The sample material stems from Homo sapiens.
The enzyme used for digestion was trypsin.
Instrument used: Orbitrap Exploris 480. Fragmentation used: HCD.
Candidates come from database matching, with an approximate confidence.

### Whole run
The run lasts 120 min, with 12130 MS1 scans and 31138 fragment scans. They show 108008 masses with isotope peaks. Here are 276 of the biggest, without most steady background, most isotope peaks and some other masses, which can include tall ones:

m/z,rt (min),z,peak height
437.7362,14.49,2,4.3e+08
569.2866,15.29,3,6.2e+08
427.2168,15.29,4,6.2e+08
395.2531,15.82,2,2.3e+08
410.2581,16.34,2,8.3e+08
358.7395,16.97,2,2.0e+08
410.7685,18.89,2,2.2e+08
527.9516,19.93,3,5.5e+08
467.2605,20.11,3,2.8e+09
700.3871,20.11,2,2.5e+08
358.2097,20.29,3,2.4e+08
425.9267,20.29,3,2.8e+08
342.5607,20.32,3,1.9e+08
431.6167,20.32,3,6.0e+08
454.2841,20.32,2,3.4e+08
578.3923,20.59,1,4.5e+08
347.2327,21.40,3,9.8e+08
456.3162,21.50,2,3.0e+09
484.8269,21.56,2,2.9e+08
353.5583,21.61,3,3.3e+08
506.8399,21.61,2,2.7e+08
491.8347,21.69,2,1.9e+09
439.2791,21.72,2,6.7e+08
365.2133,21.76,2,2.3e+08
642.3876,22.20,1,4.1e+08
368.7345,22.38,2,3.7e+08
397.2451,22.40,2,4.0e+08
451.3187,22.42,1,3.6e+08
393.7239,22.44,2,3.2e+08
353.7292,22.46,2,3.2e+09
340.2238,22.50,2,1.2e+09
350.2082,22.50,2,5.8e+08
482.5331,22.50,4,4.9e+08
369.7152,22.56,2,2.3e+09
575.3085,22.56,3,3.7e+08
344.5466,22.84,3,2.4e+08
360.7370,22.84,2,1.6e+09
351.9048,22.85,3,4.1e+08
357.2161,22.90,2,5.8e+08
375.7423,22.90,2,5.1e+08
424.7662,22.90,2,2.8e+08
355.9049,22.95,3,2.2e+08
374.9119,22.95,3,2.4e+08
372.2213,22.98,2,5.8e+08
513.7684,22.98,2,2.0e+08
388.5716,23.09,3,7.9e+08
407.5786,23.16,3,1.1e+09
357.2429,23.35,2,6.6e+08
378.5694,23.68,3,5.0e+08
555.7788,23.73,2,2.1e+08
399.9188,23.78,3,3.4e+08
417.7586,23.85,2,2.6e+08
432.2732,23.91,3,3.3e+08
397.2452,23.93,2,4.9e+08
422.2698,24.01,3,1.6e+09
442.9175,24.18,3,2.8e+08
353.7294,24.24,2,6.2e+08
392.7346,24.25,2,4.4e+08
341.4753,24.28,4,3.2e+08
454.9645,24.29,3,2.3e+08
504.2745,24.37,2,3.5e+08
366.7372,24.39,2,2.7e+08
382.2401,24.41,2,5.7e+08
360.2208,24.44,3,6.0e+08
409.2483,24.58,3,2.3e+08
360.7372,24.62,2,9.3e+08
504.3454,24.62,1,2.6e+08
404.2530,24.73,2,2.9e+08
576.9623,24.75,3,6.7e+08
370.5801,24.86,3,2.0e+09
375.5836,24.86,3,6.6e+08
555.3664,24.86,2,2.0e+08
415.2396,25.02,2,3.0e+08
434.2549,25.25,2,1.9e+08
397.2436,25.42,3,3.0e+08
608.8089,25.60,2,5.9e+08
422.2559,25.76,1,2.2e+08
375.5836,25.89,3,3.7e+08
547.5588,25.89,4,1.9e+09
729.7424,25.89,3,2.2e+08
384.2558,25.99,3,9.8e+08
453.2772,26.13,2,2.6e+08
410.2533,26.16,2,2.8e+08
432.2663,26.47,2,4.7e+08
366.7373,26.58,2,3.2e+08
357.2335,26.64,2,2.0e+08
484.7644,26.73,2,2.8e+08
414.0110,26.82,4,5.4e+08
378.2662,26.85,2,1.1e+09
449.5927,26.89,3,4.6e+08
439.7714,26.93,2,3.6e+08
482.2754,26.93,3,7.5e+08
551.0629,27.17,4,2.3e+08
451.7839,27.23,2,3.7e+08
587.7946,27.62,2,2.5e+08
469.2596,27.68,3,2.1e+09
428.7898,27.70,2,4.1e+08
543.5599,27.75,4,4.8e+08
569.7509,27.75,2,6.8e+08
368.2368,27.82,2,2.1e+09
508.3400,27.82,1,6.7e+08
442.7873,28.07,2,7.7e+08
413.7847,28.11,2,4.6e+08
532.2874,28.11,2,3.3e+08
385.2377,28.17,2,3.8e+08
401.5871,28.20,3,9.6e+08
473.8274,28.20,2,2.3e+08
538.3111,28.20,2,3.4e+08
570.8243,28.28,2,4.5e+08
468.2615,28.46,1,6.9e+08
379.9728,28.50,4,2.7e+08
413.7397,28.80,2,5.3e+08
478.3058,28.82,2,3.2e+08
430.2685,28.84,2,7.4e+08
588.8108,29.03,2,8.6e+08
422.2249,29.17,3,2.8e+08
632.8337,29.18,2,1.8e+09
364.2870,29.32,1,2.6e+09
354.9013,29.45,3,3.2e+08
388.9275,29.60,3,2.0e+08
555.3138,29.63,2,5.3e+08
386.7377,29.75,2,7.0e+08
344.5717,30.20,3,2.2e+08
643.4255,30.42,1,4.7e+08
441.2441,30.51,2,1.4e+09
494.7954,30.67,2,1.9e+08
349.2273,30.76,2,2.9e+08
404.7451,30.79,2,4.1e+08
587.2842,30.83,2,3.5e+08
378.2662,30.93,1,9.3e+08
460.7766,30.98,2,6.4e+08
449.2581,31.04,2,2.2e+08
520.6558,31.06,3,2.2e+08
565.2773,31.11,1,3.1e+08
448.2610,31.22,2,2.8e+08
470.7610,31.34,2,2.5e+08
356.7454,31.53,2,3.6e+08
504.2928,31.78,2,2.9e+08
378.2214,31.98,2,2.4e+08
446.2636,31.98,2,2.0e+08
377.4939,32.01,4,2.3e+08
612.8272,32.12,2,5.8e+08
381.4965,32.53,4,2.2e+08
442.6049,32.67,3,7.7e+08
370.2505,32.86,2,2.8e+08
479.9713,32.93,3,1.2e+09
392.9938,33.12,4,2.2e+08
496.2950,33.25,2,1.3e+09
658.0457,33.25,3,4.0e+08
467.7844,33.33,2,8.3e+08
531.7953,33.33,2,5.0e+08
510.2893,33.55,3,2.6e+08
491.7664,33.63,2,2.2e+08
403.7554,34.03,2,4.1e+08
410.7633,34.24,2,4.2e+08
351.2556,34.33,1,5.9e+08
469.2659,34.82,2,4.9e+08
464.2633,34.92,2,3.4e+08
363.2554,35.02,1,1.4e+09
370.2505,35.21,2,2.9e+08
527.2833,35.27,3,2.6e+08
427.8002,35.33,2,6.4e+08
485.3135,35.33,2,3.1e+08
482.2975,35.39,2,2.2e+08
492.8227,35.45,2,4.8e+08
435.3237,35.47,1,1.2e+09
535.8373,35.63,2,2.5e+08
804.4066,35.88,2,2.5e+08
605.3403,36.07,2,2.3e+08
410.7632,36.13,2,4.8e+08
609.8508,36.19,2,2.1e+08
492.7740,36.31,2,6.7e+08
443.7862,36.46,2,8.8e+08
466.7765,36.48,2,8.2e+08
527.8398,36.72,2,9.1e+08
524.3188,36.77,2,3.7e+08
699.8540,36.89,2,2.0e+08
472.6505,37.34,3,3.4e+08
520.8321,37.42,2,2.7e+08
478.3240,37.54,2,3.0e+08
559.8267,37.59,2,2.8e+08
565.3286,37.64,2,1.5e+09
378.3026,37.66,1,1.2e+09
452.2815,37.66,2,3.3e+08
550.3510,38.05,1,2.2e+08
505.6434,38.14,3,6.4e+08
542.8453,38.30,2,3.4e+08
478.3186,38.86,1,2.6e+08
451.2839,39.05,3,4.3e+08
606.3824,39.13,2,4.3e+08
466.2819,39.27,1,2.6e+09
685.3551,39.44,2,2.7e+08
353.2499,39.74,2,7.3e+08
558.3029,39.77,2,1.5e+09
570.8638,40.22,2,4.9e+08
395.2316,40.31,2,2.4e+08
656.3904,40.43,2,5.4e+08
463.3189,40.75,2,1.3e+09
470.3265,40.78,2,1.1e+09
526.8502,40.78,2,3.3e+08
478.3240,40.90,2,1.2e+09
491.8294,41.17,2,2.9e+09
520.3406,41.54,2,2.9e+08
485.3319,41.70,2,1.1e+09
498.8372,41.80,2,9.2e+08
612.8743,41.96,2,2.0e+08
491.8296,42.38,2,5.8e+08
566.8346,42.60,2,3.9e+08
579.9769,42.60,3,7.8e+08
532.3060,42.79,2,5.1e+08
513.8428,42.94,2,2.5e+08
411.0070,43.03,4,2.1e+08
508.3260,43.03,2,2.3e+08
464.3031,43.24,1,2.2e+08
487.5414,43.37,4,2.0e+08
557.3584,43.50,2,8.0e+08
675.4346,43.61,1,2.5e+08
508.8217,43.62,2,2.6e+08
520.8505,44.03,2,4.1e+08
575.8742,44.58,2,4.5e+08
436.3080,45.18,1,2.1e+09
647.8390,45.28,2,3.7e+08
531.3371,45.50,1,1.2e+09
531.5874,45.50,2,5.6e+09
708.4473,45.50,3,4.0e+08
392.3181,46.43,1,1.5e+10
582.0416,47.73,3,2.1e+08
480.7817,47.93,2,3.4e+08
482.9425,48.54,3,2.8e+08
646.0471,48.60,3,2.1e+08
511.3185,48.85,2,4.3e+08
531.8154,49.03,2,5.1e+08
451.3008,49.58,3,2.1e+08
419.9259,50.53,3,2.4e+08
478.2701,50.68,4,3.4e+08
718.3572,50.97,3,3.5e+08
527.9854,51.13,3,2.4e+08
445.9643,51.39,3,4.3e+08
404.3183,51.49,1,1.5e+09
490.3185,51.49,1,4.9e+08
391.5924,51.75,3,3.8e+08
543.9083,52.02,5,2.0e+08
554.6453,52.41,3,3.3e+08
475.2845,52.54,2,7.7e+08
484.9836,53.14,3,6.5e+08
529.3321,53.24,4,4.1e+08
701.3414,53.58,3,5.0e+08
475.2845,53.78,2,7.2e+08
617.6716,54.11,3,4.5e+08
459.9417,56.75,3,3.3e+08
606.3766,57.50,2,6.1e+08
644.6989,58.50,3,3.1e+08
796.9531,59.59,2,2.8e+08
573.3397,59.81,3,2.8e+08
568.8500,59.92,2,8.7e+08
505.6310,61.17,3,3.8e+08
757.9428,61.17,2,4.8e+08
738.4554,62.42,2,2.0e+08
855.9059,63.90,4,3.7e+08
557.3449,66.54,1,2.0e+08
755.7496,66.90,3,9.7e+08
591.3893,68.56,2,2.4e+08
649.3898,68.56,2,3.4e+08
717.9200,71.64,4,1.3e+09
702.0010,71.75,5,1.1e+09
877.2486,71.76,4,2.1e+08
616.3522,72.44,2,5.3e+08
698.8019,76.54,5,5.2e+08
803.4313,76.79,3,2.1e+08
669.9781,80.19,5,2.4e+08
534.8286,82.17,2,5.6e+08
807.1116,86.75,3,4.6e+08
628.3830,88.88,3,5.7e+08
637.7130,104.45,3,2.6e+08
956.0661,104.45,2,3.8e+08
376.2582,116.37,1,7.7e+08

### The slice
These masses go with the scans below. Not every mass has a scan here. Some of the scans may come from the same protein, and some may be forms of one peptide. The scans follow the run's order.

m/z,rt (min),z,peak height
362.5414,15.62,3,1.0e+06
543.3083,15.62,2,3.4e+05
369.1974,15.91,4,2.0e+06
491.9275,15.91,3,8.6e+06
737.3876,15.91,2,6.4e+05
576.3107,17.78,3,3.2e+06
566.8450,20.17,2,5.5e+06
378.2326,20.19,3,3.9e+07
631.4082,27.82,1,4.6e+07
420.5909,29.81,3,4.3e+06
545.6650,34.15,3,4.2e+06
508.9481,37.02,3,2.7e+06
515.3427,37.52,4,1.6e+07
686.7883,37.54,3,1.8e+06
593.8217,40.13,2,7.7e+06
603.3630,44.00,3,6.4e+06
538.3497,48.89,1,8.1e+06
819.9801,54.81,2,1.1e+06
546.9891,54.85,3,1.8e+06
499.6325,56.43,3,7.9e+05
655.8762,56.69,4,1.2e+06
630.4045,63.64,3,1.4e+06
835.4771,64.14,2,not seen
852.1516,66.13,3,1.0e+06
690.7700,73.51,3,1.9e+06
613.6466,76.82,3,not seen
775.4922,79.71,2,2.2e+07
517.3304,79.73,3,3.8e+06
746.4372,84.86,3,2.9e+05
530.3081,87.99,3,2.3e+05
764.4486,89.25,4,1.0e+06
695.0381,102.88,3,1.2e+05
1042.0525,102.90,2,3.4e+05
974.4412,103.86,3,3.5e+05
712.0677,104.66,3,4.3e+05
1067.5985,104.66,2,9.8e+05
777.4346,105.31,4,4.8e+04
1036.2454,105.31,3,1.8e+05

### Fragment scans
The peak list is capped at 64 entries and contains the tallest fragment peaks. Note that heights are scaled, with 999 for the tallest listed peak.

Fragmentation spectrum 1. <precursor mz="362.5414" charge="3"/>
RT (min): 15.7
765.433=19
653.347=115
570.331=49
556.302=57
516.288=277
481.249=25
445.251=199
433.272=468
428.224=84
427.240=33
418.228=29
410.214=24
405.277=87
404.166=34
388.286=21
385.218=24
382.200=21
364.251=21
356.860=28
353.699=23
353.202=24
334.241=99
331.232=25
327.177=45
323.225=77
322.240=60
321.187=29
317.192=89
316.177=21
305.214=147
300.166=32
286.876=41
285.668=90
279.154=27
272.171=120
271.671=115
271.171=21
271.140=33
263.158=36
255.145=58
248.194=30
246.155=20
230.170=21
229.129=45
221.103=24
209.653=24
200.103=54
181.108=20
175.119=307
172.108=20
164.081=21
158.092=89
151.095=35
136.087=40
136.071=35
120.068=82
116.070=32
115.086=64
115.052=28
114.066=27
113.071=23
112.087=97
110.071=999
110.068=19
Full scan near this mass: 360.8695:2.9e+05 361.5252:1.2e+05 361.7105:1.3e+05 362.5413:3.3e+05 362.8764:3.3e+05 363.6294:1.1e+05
Possible sequences:
1) [TMTpro]-QHAQAAR | confident
Assignments:
  175.119 y(1)+
  246.155 y(2)+
  317.192 y(3)+
  445.251 y(4)+
  516.288 y(5)+
  653.347 y(6)+
  327.177 y(6)++
  433.272 b(1)+
  570.331 b(2)+
  285.668 b(2)++
  321.187 b(3)++
  385.218 b(4)++
  158.092 y(1)-NH3+
  229.129 y(2)-NH3+
  300.166 y(3)-NH3+
  427.240 y(4)-H2O+
  428.224 y(4)-NH3+
  405.277 a(1)+
  172.108 internal AQ-CO
  200.103 internal AQ
  271.140 internal AQA
  110.071 immonium H
  112.087 immonium R-NH3
  305.214 intact tag

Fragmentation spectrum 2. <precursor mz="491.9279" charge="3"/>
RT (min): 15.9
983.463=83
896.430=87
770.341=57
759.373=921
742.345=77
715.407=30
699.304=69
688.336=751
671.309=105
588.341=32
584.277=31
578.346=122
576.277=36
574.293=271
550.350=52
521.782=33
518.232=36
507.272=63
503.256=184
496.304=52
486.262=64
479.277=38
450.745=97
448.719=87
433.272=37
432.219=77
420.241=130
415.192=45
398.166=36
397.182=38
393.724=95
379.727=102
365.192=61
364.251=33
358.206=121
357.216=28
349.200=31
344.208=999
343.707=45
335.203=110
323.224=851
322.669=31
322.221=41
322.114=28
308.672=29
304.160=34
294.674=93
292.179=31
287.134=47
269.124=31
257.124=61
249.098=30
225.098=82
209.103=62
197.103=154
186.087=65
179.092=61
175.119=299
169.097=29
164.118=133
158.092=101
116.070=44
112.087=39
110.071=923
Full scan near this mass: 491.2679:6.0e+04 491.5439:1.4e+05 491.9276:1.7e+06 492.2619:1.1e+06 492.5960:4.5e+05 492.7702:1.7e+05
Possible sequences:
1) [TMTpro]-VSSHANAAQER | confident
Assignments:
  175.119 y(1)+
  304.160 y(2)+
  432.219 y(3)+
  503.256 y(4)+
  574.293 y(5)+
  688.336 y(6)+
  759.373 y(7)+
  896.430 y(8)+
  448.719 y(8)++
  983.463 y(9)+
  578.346 b(3)+
  715.407 b(4)+
  358.206 b(4)++
  393.724 b(5)++
  450.745 b(6)++
  486.262 b(7)++
  521.782 b(8)++
  158.092 y(1)-NH3+
  287.134 y(2)-NH3+
  415.192 y(3)-NH3+
  671.309 y(6)-NH3+
  742.345 y(7)-NH3+
  349.200 b(4)-H2O++
  550.350 a(3)+
  186.087 internal AN
  197.103 internal SH-CO
  209.103 internal HA
  225.098 internal SH
  257.124 internal ANA
  110.071 immonium H
  112.087 immonium R-NH3

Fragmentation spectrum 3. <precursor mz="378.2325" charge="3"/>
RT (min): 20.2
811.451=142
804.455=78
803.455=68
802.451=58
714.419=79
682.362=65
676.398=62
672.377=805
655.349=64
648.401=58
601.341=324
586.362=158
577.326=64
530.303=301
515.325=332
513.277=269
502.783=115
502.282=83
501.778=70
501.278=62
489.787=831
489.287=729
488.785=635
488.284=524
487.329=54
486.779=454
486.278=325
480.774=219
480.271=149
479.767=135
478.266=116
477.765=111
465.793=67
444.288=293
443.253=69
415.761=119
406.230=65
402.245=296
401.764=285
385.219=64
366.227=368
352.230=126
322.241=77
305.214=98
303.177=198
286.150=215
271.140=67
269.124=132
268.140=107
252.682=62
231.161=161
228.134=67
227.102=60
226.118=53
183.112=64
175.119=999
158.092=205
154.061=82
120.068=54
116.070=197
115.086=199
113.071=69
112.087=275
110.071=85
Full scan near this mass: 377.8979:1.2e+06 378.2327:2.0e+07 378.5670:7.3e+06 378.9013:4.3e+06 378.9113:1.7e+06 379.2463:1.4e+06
Possible sequences:
1) [TMTpro]-RAAQVQR | confident
Assignments:
  175.119 y(1)+
  303.177 y(2)+
  402.245 y(3)+
  530.303 y(4)+
  601.341 y(5)+
  672.377 y(6)+
  231.161 b(1)++
  366.227 b(4)++
  415.761 b(5)++
  158.092 y(1)-NH3+
  286.150 y(2)-NH3+
  385.219 y(3)-NH3+
  513.277 y(4)-NH3+
  655.349 y(6)-NH3+
  515.325 b(2)-NH3+
  586.362 b(3)-NH3+
  714.419 b(4)-NH3+
  271.140 internal AAQ
  112.087 immonium R-NH3
  305.214 intact tag

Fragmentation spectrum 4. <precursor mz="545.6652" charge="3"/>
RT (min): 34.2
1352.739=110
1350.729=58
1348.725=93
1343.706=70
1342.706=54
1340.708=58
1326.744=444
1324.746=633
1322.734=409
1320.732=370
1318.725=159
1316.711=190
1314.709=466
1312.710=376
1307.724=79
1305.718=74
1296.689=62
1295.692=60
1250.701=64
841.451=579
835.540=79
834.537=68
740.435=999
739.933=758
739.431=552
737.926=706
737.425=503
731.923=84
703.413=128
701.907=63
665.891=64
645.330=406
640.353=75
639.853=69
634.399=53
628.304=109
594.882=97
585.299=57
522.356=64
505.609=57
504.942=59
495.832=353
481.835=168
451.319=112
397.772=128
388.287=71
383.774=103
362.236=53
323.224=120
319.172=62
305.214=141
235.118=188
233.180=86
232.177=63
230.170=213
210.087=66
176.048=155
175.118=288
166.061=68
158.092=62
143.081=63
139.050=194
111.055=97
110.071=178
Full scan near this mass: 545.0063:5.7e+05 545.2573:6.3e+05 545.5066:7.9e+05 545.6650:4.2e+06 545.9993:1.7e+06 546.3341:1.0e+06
Possible sequences:
1) [TMTpro]-GK[TMTpro]PVPTQGSR | confident
Assignments:
  175.118 y(1)+
  319.172 y(3)+
  645.330 y(6)+
  841.451 y(8)+
  362.236 b(1)+
  397.772 b(2)++
  495.832 b(4)++
  594.882 b(6)++
  158.092 y(1)-NH3+
  628.304 y(6)-NH3+
  305.214 intact tag

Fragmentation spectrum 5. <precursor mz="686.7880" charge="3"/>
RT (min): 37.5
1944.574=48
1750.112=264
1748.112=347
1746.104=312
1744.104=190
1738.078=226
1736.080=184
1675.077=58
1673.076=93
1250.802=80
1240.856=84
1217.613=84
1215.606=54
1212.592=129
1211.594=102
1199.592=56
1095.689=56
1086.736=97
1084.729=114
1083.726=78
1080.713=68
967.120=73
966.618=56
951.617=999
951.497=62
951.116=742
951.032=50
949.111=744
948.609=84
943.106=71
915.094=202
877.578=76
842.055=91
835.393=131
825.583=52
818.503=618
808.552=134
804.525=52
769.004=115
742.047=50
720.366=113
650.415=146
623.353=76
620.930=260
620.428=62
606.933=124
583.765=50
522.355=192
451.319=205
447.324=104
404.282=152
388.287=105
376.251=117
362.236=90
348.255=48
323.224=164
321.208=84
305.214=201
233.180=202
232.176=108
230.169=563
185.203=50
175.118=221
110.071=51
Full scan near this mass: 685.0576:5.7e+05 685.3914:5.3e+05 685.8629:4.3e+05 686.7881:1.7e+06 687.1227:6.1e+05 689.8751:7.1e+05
Possible sequences:
1) [TMTpro]-AK[TMTpro]K[TMTpro]PAGAAK[TMTpro] | confident
Assignments:
  451.319 y(1)+
  522.355 y(2)+
  650.415 y(4)+
  818.503 y(6)+
  1250.802 y(7)+
  842.055 y(8)++
  376.251 b(1)+
  808.552 b(2)+
  1240.856 b(3)+
  620.930 b(3)++
  769.004 b(7)++
  804.525 b(8)++
  348.255 a(1)+
  305.214 intact tag

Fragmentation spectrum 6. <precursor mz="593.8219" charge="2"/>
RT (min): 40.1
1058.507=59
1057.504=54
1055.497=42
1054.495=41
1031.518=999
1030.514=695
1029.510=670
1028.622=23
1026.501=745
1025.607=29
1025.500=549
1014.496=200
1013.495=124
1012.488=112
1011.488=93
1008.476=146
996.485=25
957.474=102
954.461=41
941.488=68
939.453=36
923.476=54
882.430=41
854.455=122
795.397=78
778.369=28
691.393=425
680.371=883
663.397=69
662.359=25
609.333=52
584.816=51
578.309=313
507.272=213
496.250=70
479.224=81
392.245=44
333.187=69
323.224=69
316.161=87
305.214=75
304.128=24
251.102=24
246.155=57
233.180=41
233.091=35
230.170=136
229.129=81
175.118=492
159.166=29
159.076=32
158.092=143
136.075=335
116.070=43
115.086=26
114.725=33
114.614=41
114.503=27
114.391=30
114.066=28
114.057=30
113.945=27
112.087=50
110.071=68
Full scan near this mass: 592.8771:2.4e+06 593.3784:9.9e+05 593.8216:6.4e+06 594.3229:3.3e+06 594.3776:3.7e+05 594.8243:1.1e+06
Possible sequences:
1) [TMTpro]-SDAIYSAR | confident
Assignments:
  175.118 y(1)+
  246.155 y(2)+
  333.187 y(3)+
  496.250 y(4)+
  609.333 y(5)+
  680.371 y(6)+
  795.397 y(7)+
  392.245 b(1)+
  507.272 b(2)+
  578.309 b(3)+
  691.393 b(4)+
  854.455 b(5)+
  941.488 b(6)+
  158.092 y(1)-NH3+
  229.129 y(2)-NH3+
  316.161 y(3)-NH3+
  479.224 y(4)-NH3+
  662.359 y(6)-H2O+
  778.369 y(7)-NH3+
  923.476 b(6)-H2O+
  663.397 a(4)+
  584.816 p-H2O++
  112.087 immonium R-NH3
  136.075 immonium Y
  305.214 intact tag

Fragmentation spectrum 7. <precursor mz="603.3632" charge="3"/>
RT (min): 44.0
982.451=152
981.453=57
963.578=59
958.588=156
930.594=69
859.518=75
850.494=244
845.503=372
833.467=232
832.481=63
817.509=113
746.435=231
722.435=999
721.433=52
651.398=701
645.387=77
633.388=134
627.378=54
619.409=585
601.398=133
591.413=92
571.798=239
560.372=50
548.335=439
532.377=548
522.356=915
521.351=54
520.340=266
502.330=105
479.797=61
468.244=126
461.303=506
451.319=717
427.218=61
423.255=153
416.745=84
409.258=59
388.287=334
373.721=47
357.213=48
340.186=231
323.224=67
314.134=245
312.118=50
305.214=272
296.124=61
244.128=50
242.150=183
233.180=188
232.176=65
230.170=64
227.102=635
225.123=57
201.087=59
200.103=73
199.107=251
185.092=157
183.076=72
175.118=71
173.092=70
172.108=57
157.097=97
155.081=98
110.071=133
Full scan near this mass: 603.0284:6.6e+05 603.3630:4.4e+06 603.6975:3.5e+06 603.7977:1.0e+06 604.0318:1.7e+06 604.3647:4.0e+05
Possible sequences:
1) VK[TMTpro]SPELQAEAK[TMTpro] | confident
Assignments:
  451.319 y(1)+
  522.356 y(2)+
  651.398 y(3)+
  722.435 y(4)+
  850.494 y(5)+
  963.578 y(6)+
  532.377 b(2)+
  619.409 b(3)+
  845.503 b(5)+
  423.255 b(5)++
  958.588 b(6)+
  479.797 b(6)++
  633.388 y(3)-H2O+
  832.481 y(5)-H2O+
  833.467 y(5)-NH3+
  416.745 y(5)-H2O++
  601.398 b(3)-H2O+
  591.413 a(3)+
  817.509 a(5)+
  930.594 a(6)+
  157.097 internal SP-CO
  172.108 internal QA-CO
  173.092 internal AE-CO
  183.076 internal AE-H2O
  185.092 internal SP
  199.107 internal PE-CO
  200.103 internal QA
  201.087 internal AE
  227.102 internal PE
  242.150 internal LQ
  296.124 internal SPE-H2O
  314.134 internal SPE
  340.186 internal PEL
  427.218 internal SPEL
  468.244 internal PELQ
  502.330 internal K[TMTpro]S-H2O
  520.340 internal K[TMTpro]S
  746.435 internal K[TMTpro]SPE
  305.214 intact tag

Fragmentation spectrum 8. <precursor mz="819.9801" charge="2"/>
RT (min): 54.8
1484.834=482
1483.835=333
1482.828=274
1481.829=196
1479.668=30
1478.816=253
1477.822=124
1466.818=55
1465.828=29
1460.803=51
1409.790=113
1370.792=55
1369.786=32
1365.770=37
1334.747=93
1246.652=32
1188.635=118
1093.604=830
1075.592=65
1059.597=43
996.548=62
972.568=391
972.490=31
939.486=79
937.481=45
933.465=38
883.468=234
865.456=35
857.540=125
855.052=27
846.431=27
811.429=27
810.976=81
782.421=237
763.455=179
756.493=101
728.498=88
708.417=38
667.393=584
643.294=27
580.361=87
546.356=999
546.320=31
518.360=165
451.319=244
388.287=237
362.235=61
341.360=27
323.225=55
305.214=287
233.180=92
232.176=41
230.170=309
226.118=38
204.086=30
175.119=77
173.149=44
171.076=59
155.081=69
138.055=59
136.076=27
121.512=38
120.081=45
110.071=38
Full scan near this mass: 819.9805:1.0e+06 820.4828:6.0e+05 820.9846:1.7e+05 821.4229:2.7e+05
Possible sequences:
1) [Acetyl]-AK[TMTpro]PLTDSEK[TMTpro] | confident
Assignments:
  451.319 y(1)+
  580.361 y(2)+
  667.393 y(3)+
  782.421 y(4)+
  883.468 y(5)+
  996.548 y(6)+
  1093.604 y(7)+
  763.455 y(8)++
  546.356 b(2)+
  756.493 b(4)+
  857.540 b(5)+
  972.568 b(6)+
  1059.597 b(7)+
  1188.635 b(8)+
  865.456 y(5)-H2O+
  1075.592 y(7)-H2O+
  518.360 a(2)+
  728.498 a(4)+
  810.976 p-H2O++
  643.294 internal PLTDSE
  305.214 intact tag

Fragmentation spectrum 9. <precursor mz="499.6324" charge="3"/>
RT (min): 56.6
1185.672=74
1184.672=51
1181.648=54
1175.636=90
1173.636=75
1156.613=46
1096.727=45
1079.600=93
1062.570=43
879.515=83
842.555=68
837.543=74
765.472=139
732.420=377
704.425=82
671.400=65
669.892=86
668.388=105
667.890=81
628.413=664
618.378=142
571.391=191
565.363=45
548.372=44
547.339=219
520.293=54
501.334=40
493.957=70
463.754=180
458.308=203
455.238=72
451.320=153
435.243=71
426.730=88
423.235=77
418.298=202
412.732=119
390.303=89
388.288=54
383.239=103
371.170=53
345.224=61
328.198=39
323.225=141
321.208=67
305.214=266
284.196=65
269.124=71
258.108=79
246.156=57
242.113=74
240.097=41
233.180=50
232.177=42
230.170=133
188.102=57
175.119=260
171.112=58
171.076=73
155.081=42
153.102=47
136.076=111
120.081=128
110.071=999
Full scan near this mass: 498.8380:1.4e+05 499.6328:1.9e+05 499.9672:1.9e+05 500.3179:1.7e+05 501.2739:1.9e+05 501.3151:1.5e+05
Possible sequences:
1) [TMTpro]-LEANHGLLVAR | confident
Assignments:
  175.119 y(1)+
  246.156 y(2)+
  345.224 y(3)+
  458.308 y(4)+
  571.391 y(5)+
  628.413 y(6)+
  765.472 y(7)+
  383.239 y(7)++
  879.515 y(8)+
  1079.600 y(10)+
  418.298 b(1)+
  547.339 b(2)+
  618.378 b(3)+
  732.420 b(4)+
  435.243 b(5)++
  463.754 b(6)++
  520.293 b(7)++
  328.198 y(3)-NH3+
  1062.570 y(10)-NH3+
  426.730 b(5)-NH3++
  455.238 b(6)-NH3++
  390.303 a(1)+
  704.425 a(4)+
  493.957 p-NH3+++
  171.112 internal GL
  284.196 internal GLL
  110.071 immonium H
  305.214 intact tag

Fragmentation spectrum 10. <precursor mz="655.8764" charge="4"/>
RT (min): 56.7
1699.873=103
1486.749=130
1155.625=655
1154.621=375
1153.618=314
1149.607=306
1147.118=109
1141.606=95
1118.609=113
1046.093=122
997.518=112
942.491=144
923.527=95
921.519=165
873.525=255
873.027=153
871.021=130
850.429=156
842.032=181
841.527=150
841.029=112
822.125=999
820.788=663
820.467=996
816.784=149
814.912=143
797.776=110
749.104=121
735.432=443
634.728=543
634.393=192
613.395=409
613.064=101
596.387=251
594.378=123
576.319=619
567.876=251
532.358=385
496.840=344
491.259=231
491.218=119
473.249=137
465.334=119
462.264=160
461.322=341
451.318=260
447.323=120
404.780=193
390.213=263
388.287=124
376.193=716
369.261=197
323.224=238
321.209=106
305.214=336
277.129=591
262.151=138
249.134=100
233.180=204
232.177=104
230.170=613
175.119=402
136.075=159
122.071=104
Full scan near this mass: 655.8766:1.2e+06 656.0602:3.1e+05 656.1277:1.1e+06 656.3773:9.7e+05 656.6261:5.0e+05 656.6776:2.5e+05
Possible sequences:
1) [TMTpro]-K[TMTpro]ALAAAGYDVEK[TMTpro]N[Deamidated]NSR | probable
Assignments:
  175.119 y(1)+
  262.151 y(2)+
  376.193 y(3)+
  491.218 y(4)+
  923.527 y(5)+
  462.264 y(5)++
  576.319 y(7)++
  1486.749 y(10)+
  814.912 y(12)++
  850.429 y(13)++
  942.491 y(15)++
  369.261 b(1)++
  404.780 b(2)++
  461.322 b(3)++
  496.840 b(4)++
  532.358 b(5)++
  567.876 b(6)++
  596.387 b(7)++
  735.432 b(9)++
  749.104 b(13)+++
  136.075 immonium Y
  305.214 intact tag

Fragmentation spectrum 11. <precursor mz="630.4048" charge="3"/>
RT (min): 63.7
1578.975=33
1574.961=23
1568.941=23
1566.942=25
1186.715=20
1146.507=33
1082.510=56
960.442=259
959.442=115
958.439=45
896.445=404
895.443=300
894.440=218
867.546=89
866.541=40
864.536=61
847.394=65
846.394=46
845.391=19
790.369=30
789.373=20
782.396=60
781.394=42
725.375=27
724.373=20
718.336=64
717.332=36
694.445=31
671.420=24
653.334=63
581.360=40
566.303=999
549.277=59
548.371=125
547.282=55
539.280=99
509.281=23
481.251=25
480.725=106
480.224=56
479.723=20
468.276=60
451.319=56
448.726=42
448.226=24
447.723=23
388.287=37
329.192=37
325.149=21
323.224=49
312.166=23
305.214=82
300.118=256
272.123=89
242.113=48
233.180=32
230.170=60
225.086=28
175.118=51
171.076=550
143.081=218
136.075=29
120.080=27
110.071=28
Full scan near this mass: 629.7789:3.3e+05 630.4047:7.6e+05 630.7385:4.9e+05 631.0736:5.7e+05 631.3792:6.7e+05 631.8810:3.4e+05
Possible sequences:
1) [TMTpro]-YLLSQK[TMTpro]PK[TMTpro] | probable
Assignments:
  451.319 y(1)+
  548.371 y(2)+
  468.276 b(1)+
  581.360 b(2)+
  694.445 b(3)+
  671.420 b(6)++
  136.075 immonium Y
  305.214 intact tag

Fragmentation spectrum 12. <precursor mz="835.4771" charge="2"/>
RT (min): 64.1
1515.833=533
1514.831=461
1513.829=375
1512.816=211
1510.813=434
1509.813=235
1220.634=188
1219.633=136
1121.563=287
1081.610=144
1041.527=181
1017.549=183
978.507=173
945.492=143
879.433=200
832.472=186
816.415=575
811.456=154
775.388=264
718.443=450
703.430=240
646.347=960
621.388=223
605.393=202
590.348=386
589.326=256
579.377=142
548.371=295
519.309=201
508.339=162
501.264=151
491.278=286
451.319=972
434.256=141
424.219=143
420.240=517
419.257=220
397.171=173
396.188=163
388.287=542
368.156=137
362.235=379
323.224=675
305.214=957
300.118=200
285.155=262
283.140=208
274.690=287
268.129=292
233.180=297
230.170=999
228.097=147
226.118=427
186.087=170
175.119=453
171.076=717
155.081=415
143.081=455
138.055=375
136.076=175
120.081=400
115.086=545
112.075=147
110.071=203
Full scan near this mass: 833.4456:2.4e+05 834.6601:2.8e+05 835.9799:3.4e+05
Possible sequences:
1) [TMTpro]-DVALEC[Carbamidomethyl]QVK[TMTpro] | probable
Assignments:
  451.319 y(1)+
  420.240 b(1)+
  519.309 b(2)+
  590.348 b(3)+
  703.430 b(4)+
  832.472 b(5)+
  1219.633 b(8)+
  305.214 intact tag
  1220.634 b(8)+ isotope

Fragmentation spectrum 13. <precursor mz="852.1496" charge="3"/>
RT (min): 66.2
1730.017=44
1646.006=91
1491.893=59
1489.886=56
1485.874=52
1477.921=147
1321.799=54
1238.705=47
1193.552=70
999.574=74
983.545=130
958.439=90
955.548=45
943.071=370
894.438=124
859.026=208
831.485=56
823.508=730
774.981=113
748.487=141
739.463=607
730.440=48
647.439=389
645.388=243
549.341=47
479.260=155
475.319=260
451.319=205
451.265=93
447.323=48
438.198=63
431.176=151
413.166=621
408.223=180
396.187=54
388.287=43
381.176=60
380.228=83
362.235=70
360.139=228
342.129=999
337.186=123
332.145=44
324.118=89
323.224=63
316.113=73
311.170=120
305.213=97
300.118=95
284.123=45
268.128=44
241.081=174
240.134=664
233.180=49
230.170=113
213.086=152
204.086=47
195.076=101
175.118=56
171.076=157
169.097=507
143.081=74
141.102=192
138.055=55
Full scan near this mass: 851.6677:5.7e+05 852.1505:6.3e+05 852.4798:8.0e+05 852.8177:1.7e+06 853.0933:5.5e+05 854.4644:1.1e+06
Possible sequences:
1) [Acetyl]-SETAPAAPAAPAPAEK[TMTpro]TPVK[TMTpro] | confident
Assignments:
  451.319 y(1)+
  647.439 y(3)+
  748.487 y(4)+
  1477.921 y(8)+
  739.463 y(8)++
  774.981 y(9)++
  1646.006 y(10)+
  823.508 y(10)++
  859.026 y(11)++
  943.071 y(13)++
  360.139 b(3)+
  431.176 b(4)+
  241.081 b(2)-H2O+
  342.129 b(3)-H2O+
  413.166 b(4)-H2O+
  332.145 a(3)+
  141.102 internal AP-CO
  143.081 internal AA
  169.097 internal AP
  240.134 internal APA
  311.170 internal APAA
  337.186 internal PAAP
  408.223 internal PAAPA
  479.260 internal PAAPAA
  730.440 internal PAEK[TMTpro]
  831.485 internal PAEK[TMTpro]T
  305.213 intact tag

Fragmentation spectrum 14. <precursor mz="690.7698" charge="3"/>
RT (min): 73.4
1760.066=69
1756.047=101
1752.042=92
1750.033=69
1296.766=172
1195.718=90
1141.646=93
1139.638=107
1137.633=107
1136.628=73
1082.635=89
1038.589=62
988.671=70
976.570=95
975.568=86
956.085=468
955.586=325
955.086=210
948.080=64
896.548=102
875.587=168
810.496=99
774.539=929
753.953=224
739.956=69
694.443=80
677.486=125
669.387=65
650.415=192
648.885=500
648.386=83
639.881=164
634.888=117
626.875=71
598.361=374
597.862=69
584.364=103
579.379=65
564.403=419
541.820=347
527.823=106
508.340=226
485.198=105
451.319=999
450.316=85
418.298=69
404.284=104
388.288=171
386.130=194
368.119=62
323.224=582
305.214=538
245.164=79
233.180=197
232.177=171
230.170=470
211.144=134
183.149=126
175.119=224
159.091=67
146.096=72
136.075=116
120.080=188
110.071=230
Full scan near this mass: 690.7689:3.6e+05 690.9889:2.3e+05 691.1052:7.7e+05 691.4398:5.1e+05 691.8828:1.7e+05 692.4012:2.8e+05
Possible sequences:
1) [TMTpro]-SK[TMTpro]EQ[Deamidated]LTPLIK[TMTpro] | probable
Assignments:
  451.319 y(1)+
  564.403 y(2)+
  677.486 y(3)+
  774.539 y(4)+
  875.587 y(5)+
  988.671 y(6)+
  1082.635 b(4)+
  541.820 b(4)++
  1195.718 b(5)+
  598.361 b(5)++
  1296.766 b(6)+
  648.885 b(6)++
  753.953 b(8)++
  810.496 b(9)++
  639.881 b(6)-H2O++
  305.214 intact tag

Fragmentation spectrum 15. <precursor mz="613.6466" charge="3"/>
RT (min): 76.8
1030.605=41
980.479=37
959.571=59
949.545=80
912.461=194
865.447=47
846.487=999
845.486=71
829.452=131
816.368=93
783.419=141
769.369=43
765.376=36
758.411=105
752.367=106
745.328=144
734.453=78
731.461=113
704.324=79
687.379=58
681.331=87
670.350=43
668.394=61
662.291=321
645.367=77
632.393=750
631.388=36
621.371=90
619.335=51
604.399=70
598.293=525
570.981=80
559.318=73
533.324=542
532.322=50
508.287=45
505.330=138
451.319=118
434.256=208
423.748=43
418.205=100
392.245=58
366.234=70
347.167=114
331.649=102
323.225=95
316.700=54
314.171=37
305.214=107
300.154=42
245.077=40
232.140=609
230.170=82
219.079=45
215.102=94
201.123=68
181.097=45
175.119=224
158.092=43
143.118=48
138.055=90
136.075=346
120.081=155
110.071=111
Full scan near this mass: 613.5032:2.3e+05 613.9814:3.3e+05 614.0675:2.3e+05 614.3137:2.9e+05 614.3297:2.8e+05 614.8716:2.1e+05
Possible sequences:
1) [TMTpro]-EVVVDLAM[Oxidation]PM[Oxidation]ADGR | confident
Assignments:
  175.119 y(1)+
  232.140 y(2)+
  347.167 y(3)+
  418.205 y(4)+
  662.291 y(6)+
  331.649 y(6)++
  434.256 b(1)+
  533.324 b(2)+
  632.393 b(3)+
  731.461 b(4)+
  846.487 b(5)+
  959.571 b(6)+
  1030.605 b(7)+
  158.092 y(1)-NH3+
  598.293 y(6)-CH4SO+
  745.328 y(7)-CH4SO+
  816.368 y(8)-CH4SO+
  505.330 a(2)+
  604.399 a(3)+
  215.102 internal VD
  219.079 internal AM[Oxidation]
  300.154 internal DLA
  314.171 internal VVD
  305.214 intact tag

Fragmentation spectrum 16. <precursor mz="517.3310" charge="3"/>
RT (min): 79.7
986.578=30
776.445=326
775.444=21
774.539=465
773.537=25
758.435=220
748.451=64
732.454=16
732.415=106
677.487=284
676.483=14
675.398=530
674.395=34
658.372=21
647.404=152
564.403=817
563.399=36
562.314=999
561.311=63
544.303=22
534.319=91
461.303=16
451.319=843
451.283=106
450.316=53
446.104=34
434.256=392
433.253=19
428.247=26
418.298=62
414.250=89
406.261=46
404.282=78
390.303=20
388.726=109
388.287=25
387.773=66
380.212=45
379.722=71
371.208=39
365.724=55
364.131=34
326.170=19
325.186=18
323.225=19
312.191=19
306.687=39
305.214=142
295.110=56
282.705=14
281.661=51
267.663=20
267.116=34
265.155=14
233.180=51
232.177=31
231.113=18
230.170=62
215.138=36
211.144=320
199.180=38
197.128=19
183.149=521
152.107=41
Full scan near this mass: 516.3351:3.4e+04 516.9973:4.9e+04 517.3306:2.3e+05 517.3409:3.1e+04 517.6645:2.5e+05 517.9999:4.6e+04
Relative to scan 14, this peptide measures about 520.32 Da lighter. The peaks in common include scan 14's y(1)+, y(2)+, y(3)+ and y(4)+. Shifted by that mass: that scan's b(4)+ to 562.314 (b(2)+ here), b(5)+ to 675.398 (b(3)+ here), b(6)+ to 776.445 (b(4)+ here).
Possible sequences:
1) [TMTpro]-EQLTPLIK[TMTpro] | confident
Assignments:
  451.319 y(1)+
  564.403 y(2)+
  282.705 y(2)++
  677.487 y(3)+
  774.539 y(4)+
  387.773 y(4)++
  434.256 b(1)+
  562.314 b(2)+
  675.398 b(3)+
  776.445 b(4)+
  986.578 b(6)+
  544.303 b(2)-H2O+
  658.372 b(3)-NH3+
  758.435 b(4)-H2O+
  406.261 a(1)+
  534.319 a(2)+
  647.404 a(3)+
  748.451 a(4)+
  183.149 internal PL-CO
  197.128 internal LT-H2O
  211.144 internal PL
  215.138 internal LT
  312.191 internal LTP
  305.214 intact tag

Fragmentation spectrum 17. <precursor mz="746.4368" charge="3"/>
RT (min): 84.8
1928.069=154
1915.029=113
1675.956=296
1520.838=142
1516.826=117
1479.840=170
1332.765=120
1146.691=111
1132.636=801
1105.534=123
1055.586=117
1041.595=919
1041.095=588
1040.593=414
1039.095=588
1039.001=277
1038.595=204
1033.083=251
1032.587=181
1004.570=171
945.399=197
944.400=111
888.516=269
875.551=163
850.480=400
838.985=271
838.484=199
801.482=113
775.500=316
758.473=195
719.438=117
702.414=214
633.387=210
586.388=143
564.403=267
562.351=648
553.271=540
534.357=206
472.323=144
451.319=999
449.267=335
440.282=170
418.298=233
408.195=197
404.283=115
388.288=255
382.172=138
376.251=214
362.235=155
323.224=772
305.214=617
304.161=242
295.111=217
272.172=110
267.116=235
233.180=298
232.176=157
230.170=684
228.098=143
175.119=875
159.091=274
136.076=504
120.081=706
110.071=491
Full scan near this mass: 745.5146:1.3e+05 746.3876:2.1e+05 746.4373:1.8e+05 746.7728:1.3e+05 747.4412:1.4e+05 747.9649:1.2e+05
Possible sequences:
1) [TMTpro]-GSIPVFWSQRPNLK[TMTpro] | confident
Assignments:
  451.319 y(1)+
  564.403 y(2)+
  775.500 y(4)+
  1146.691 y(7)+
  1332.765 y(8)+
  1479.840 y(9)+
  1675.956 y(11)+
  838.484 y(11)++
  362.235 b(1)+
  449.267 b(2)+
  562.351 b(3)+
  758.473 b(5)+
  534.357 a(3)+
  120.081 immonium F
  159.091 immonium W
  305.214 intact tag
  838.985 y(11)++ isotope
Another precursor seems to contribute: [TMTpro]-RPSANC[Carbamidomethyl]DPFSVTEALIR, 3+, precursor 746.39. Ions: y(1)+ 175.119, y(4)+ 472.323, y(6)+ 702.414, y(7)+ 801.482, y(8)+ 888.516, b(7)+ 1105.534, y(10)+ 1132.636

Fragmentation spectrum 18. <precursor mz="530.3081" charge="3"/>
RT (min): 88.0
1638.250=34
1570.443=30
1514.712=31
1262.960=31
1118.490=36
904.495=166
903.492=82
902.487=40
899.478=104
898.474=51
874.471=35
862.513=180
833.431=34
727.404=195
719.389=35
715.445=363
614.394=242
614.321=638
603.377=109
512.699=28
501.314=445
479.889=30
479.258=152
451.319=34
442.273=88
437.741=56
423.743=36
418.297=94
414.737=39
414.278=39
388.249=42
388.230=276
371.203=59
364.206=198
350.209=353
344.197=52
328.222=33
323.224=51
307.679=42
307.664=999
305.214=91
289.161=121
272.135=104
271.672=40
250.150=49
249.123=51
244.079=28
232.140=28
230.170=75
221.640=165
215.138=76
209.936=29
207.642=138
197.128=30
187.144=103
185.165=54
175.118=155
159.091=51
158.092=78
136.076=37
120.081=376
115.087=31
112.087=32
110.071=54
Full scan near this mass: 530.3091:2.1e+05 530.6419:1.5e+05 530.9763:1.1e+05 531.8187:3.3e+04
Possible sequences:
1) [TMTpro]-HGDIFTILVGGR | confident
Assignments:
  175.118 y(1)+
  232.140 y(2)+
  289.161 y(3)+
  388.230 y(4)+
  501.314 y(5)+
  614.394 y(6)+
  715.445 y(7)+
  862.513 y(8)+
  442.273 b(1)+
  221.640 b(1)++
  250.150 b(2)++
  614.321 b(3)+
  307.664 b(3)++
  727.404 b(4)+
  364.206 b(4)++
  874.471 b(5)+
  437.741 b(5)++
  158.092 y(1)-NH3+
  272.135 y(3)-NH3+
  371.203 y(4)-NH3+
  479.258 b(6)-H2O++
  414.278 a(1)+
  187.144 internal TI-CO
  197.128 internal TI-H2O
  215.138 internal TI
  249.123 internal FT
  328.222 internal TIL
  110.071 immonium H
  112.087 immonium R-NH3
  120.081 immonium F
  305.214 intact tag

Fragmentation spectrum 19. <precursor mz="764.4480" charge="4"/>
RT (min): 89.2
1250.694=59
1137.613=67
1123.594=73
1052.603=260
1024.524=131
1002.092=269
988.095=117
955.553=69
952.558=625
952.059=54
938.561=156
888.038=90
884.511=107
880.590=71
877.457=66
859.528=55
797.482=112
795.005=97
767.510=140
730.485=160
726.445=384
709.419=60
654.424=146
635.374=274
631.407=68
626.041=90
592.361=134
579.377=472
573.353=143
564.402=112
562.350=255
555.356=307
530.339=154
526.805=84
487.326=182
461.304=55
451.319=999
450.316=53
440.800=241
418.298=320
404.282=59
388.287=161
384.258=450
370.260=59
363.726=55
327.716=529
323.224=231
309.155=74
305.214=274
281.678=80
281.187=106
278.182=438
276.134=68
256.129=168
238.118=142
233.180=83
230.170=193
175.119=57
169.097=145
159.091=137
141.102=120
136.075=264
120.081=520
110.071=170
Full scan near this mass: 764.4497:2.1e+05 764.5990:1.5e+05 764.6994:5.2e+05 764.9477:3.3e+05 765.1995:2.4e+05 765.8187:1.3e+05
Possible sequences:
1) [TMTpro]-LHVLLFK[TMTpro]EEGEVPASAFQK[TMTpro] | confident
Assignments:
  451.319 y(1)+
  579.377 y(2)+
  726.445 y(3)+
  363.726 y(3)++
  797.482 y(4)+
  884.511 y(5)+
  955.553 y(6)+
  1052.603 y(7)+
  526.805 y(7)++
  418.298 b(1)+
  555.356 b(2)+
  278.182 b(2)++
  654.424 b(3)+
  327.716 b(3)++
  767.510 b(4)+
  384.258 b(4)++
  880.590 b(5)+
  440.800 b(5)++
  730.485 b(7)++
  487.326 b(7)+++
  795.005 b(8)++
  530.339 b(8)+++
  859.528 b(9)++
  573.353 b(9)+++
  888.038 b(10)++
  592.361 b(10)+++
  952.558 b(11)++
  635.374 b(11)+++
  1002.092 b(12)++
  562.350 y(2)-NH3+
  281.678 y(2)-NH3++
  709.419 y(3)-NH3+
  141.102 internal PA-CO
  169.097 internal PA
  238.118 internal PAS-H2O
  256.129 internal PAS
  276.134 internal FQ
  110.071 immonium H
  120.081 immonium F
  305.214 intact tag

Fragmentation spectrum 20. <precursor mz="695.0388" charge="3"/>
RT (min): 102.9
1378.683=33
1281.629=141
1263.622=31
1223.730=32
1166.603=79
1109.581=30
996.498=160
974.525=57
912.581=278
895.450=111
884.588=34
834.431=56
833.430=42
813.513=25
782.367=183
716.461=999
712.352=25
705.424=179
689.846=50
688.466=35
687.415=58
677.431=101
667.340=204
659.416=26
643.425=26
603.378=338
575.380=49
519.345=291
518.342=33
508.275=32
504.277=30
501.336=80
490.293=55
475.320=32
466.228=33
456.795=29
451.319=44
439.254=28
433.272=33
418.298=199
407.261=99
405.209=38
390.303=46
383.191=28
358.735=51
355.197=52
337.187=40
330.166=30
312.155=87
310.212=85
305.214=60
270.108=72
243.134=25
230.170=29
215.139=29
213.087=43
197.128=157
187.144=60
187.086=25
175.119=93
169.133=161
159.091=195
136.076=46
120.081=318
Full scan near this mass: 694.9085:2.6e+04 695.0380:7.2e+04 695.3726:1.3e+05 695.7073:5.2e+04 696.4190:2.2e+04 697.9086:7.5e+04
Possible sequences:
1) [TMTpro]-ITWPN[Deamidated]GLTLDYVTER | confident
Assignments:
  175.119 y(1)+
  405.209 y(3)+
  504.277 y(4)+
  667.340 y(5)+
  782.367 y(6)+
  895.450 y(7)+
  996.498 y(8)+
  1109.581 y(9)+
  1166.603 y(10)+
  1281.629 y(11)+
  1378.683 y(12)+
  689.846 y(12)++
  418.298 b(1)+
  519.345 b(2)+
  705.424 b(3)+
  974.525 b(6)+
  1263.622 y(11)-H2O+
  501.336 b(2)-H2O+
  687.415 b(3)-H2O+
  390.303 a(1)+
  677.431 a(3)+
  270.108 internal PN[Deamidated]G
  312.155 internal TLD-H2O
  330.166 internal TLD
  383.191 internal PN[Deamidated]GL
  136.076 immonium Y
  159.091 immonium W
  305.214 intact tag

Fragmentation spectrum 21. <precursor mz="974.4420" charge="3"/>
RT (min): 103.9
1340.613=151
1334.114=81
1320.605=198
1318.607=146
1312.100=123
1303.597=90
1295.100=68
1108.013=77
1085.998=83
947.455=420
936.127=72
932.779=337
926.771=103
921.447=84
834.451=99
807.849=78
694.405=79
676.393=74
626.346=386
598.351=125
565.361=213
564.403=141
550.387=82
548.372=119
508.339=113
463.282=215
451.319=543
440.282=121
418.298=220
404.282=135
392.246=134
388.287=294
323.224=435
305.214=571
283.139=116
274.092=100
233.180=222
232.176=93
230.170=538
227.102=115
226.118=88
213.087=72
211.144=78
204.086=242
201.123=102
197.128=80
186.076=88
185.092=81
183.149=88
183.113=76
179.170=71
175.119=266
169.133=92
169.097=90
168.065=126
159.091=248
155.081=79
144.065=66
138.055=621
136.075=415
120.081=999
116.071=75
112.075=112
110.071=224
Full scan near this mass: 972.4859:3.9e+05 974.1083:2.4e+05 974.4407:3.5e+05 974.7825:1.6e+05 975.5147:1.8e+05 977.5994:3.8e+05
Possible sequences: unassigned

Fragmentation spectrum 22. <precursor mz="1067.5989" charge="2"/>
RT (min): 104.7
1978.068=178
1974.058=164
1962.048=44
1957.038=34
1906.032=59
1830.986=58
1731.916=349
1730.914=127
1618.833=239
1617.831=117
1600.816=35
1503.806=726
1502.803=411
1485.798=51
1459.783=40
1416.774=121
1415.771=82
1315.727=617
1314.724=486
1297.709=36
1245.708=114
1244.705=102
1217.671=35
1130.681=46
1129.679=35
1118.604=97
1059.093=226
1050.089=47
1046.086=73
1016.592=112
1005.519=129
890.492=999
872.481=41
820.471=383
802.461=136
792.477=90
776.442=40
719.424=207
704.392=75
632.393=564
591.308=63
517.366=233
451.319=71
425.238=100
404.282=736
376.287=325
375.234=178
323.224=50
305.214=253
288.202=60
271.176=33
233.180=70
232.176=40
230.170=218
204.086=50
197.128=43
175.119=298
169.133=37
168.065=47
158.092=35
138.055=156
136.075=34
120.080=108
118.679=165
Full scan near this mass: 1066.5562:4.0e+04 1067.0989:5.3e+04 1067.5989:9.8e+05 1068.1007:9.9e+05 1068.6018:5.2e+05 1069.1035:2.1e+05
Possible sequences:
1) [TMTpro]-VLDSTPVLDSVLSESLR | confident
Assignments:
  175.119 y(1)+
  288.202 y(2)+
  375.234 y(3)+
  591.308 y(5)+
  704.392 y(6)+
  890.492 y(8)+
  1005.519 y(9)+
  1118.604 y(10)+
  1217.671 y(11)+
  1314.724 y(12)+
  1415.771 y(13)+
  1502.803 y(14)+
  1617.831 y(15)+
  1730.914 y(16)+
  404.282 b(1)+
  517.366 b(2)+
  632.393 b(3)+
  719.424 b(4)+
  820.471 b(5)+
  1016.592 b(7)+
  1129.679 b(8)+
  1244.705 b(9)+
  158.092 y(1)-NH3+
  271.176 y(2)-NH3+
  872.481 y(8)-H2O+
  1297.709 y(12)-NH3+
  1600.816 y(15)-NH3+
  802.461 b(5)-H2O+
  376.287 a(1)+
  792.477 a(5)+
  1059.093 p-NH3++
  169.133 internal PV-CO
  197.128 internal PV
  425.238 internal PVLD
  305.214 intact tag
  1130.681 b(8)+ isotope
  1245.708 b(9)+ isotope
  1315.727 y(12)+ isotope
  1416.774 y(13)+ isotope
  1503.806 y(14)+ isotope

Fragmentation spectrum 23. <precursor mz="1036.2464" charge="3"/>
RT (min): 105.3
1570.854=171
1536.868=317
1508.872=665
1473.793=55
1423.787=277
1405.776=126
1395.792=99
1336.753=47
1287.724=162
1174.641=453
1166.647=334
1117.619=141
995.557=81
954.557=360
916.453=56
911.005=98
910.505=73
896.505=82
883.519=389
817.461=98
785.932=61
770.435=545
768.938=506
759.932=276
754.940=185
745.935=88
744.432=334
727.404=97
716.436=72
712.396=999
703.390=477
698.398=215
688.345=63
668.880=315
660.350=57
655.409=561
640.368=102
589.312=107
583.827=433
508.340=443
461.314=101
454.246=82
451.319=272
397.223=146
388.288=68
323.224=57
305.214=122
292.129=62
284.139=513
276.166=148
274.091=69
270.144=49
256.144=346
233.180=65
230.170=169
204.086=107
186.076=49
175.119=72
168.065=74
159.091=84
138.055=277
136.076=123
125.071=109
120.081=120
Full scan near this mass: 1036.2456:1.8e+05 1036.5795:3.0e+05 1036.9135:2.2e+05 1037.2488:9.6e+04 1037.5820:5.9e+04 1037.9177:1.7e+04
Possible sequences:
1) [TMTpro]-RPGEPPLDLGSIPWLGYALDFGK[TMTpro] | confident
Assignments:
  451.319 y(1)+
  508.340 y(2)+
  655.409 y(3)+
  770.435 y(4)+
  883.519 y(5)+
  954.557 y(6)+
  1117.619 y(7)+
  1174.641 y(8)+
  1287.724 y(9)+
  1473.793 y(10)+
  1570.854 y(11)+
  785.932 y(11)++
  461.314 b(1)+
  744.432 b(4)+
  1166.647 b(8)+
  583.827 b(8)++
  640.368 b(9)++
  1336.753 b(10)+
  668.880 b(10)++
  1423.787 b(11)+
  712.396 b(11)++
  1536.868 b(12)+
  768.938 b(12)++
  817.461 b(13)++
  910.505 b(14)++
  995.557 b(16)++
  727.404 b(4)-NH3+
  1405.776 b(11)-H2O+
  703.390 b(11)-H2O++
  759.932 b(12)-H2O++
  716.436 a(4)+
  1395.792 a(11)+
  1508.872 a(12)+
  256.144 internal PW-CO
  284.139 internal PW
  292.129 internal GYA
  397.223 internal IPW
  454.246 internal PWLG
  688.345 internal PWLGYA
  120.081 immonium F
  136.076 immonium Y
  159.091 immonium W
  305.214 intact tag
  911.005 b(14)++ isotope

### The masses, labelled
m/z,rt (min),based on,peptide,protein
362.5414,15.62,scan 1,[TMTpro]-QHAQAAR,KCMF1
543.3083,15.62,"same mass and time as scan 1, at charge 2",[TMTpro]-QHAQAAR,KCMF1
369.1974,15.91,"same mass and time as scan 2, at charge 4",[TMTpro]-VSSHANAAQER,CAVIN3
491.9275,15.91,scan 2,[TMTpro]-VSSHANAAQER,CAVIN3
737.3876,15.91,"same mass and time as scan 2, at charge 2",[TMTpro]-VSSHANAAQER,CAVIN3
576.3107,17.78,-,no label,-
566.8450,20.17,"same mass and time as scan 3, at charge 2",[TMTpro]-RAAQVQR,CAVIN3
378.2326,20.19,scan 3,[TMTpro]-RAAQVQR,CAVIN3
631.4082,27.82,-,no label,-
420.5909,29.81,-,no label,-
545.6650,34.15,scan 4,[TMTpro]-GK[TMTpro]PVPTQGSR,CNP
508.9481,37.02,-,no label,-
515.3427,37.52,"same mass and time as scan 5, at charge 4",[TMTpro]-AK[TMTpro]K[TMTpro]PAGAAK[TMTpro],H1-4
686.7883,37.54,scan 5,[TMTpro]-AK[TMTpro]K[TMTpro]PAGAAK[TMTpro],H1-4
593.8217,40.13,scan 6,[TMTpro]-SDAIYSAR,LRP1
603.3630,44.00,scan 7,VK[TMTpro]SPELQAEAK[TMTpro],APOA2
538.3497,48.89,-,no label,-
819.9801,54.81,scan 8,[Acetyl]-AK[TMTpro]PLTDSEK[TMTpro],PYGB
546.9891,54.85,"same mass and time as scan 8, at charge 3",[Acetyl]-AK[TMTpro]PLTDSEK[TMTpro],PYGB
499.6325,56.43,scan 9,[TMTpro]-LEANHGLLVAR,CAVIN3
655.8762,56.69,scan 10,[TMTpro]-K[TMTpro]ALAAAGYDVEK[TMTpro]N[Deamidated]NSR,H1-4 (or a close relative)
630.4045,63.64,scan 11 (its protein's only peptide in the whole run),[TMTpro]-YLLSQK[TMTpro]PK[TMTpro],ADAMDEC1 (rests on one peptide)
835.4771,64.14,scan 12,[TMTpro]-DVALEC[Carbamidomethyl]QVK[TMTpro],HMCN1
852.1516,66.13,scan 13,[Acetyl]-SETAPAAPAAPAPAEK[TMTpro]TPVK[TMTpro],H1-4
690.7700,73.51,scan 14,[TMTpro]-SK[TMTpro]EQ[Deamidated]LTPLIK[TMTpro],APOA2
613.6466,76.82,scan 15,[TMTpro]-EVVVDLAM[Oxidation]PM[Oxidation]ADGR,PTGIS
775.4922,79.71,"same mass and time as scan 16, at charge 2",[TMTpro]-EQLTPLIK[TMTpro],APOA2
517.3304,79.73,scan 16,[TMTpro]-EQLTPLIK[TMTpro],APOA2
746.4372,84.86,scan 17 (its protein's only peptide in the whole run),[TMTpro]-GSIPVFWSQRPNLK[TMTpro],SACM1L (rests on one peptide)
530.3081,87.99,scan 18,[TMTpro]-HGDIFTILVGGR,PTGIS
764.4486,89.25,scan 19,[TMTpro]-LHVLLFK[TMTpro]EEGEVPASAFQK[TMTpro],CAVIN3
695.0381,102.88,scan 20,[TMTpro]-ITWPN[Deamidated]GLTLDYVTER,LRP1
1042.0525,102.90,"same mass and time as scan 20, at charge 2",[TMTpro]-ITWPN[Deamidated]GLTLDYVTER,LRP1
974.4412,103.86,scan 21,no label,-
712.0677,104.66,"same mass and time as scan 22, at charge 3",[TMTpro]-VLDSTPVLDSVLSESLR,PTGIS
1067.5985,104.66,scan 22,[TMTpro]-VLDSTPVLDSVLSESLR,PTGIS
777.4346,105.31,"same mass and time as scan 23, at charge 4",[TMTpro]-RPGEPPLDLGSIPWLGYALDFGK[TMTpro],PTGIS
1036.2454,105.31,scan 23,[TMTpro]-RPGEPPLDLGSIPWLGYALDFGK[TMTpro],PTGIS

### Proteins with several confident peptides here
- Scans 2, 3, 9 and 19: 4 peptides of Caveolae-associated protein 3 (CAVIN3, Q969G5). These scans cover residues 88-98, 102-119 and 122-140 of its 261 residues.
- Scans 5, 10 and 13: 3 peptides of Histone H1.4 (H1-4, P10412). These scans cover residues 2-21, 64-79 and 128-136 of its 219 residues. 1 of the peptides could also come from a close relative.
- Scans 6 and 20: 2 peptides of Prolow-density lipoprotein receptor-related protein 1 (LRP1, Q07954). These scans cover residues 1455-1462 and 3188-3202 of its 4544 residues.
- Scans 7, 14 and 16: 3 peptides of Apolipoprotein A-II (APOA2, P02652). These scans cover residues 52-62 and 68-77 of its 100 residues.
- Scans 15, 18, 22 and 23: 4 peptides of Prostacyclin synthase (PTGIS, Q16647). These scans cover residues 26-48, 61-72, 334-350 and 360-373 of its 500 residues.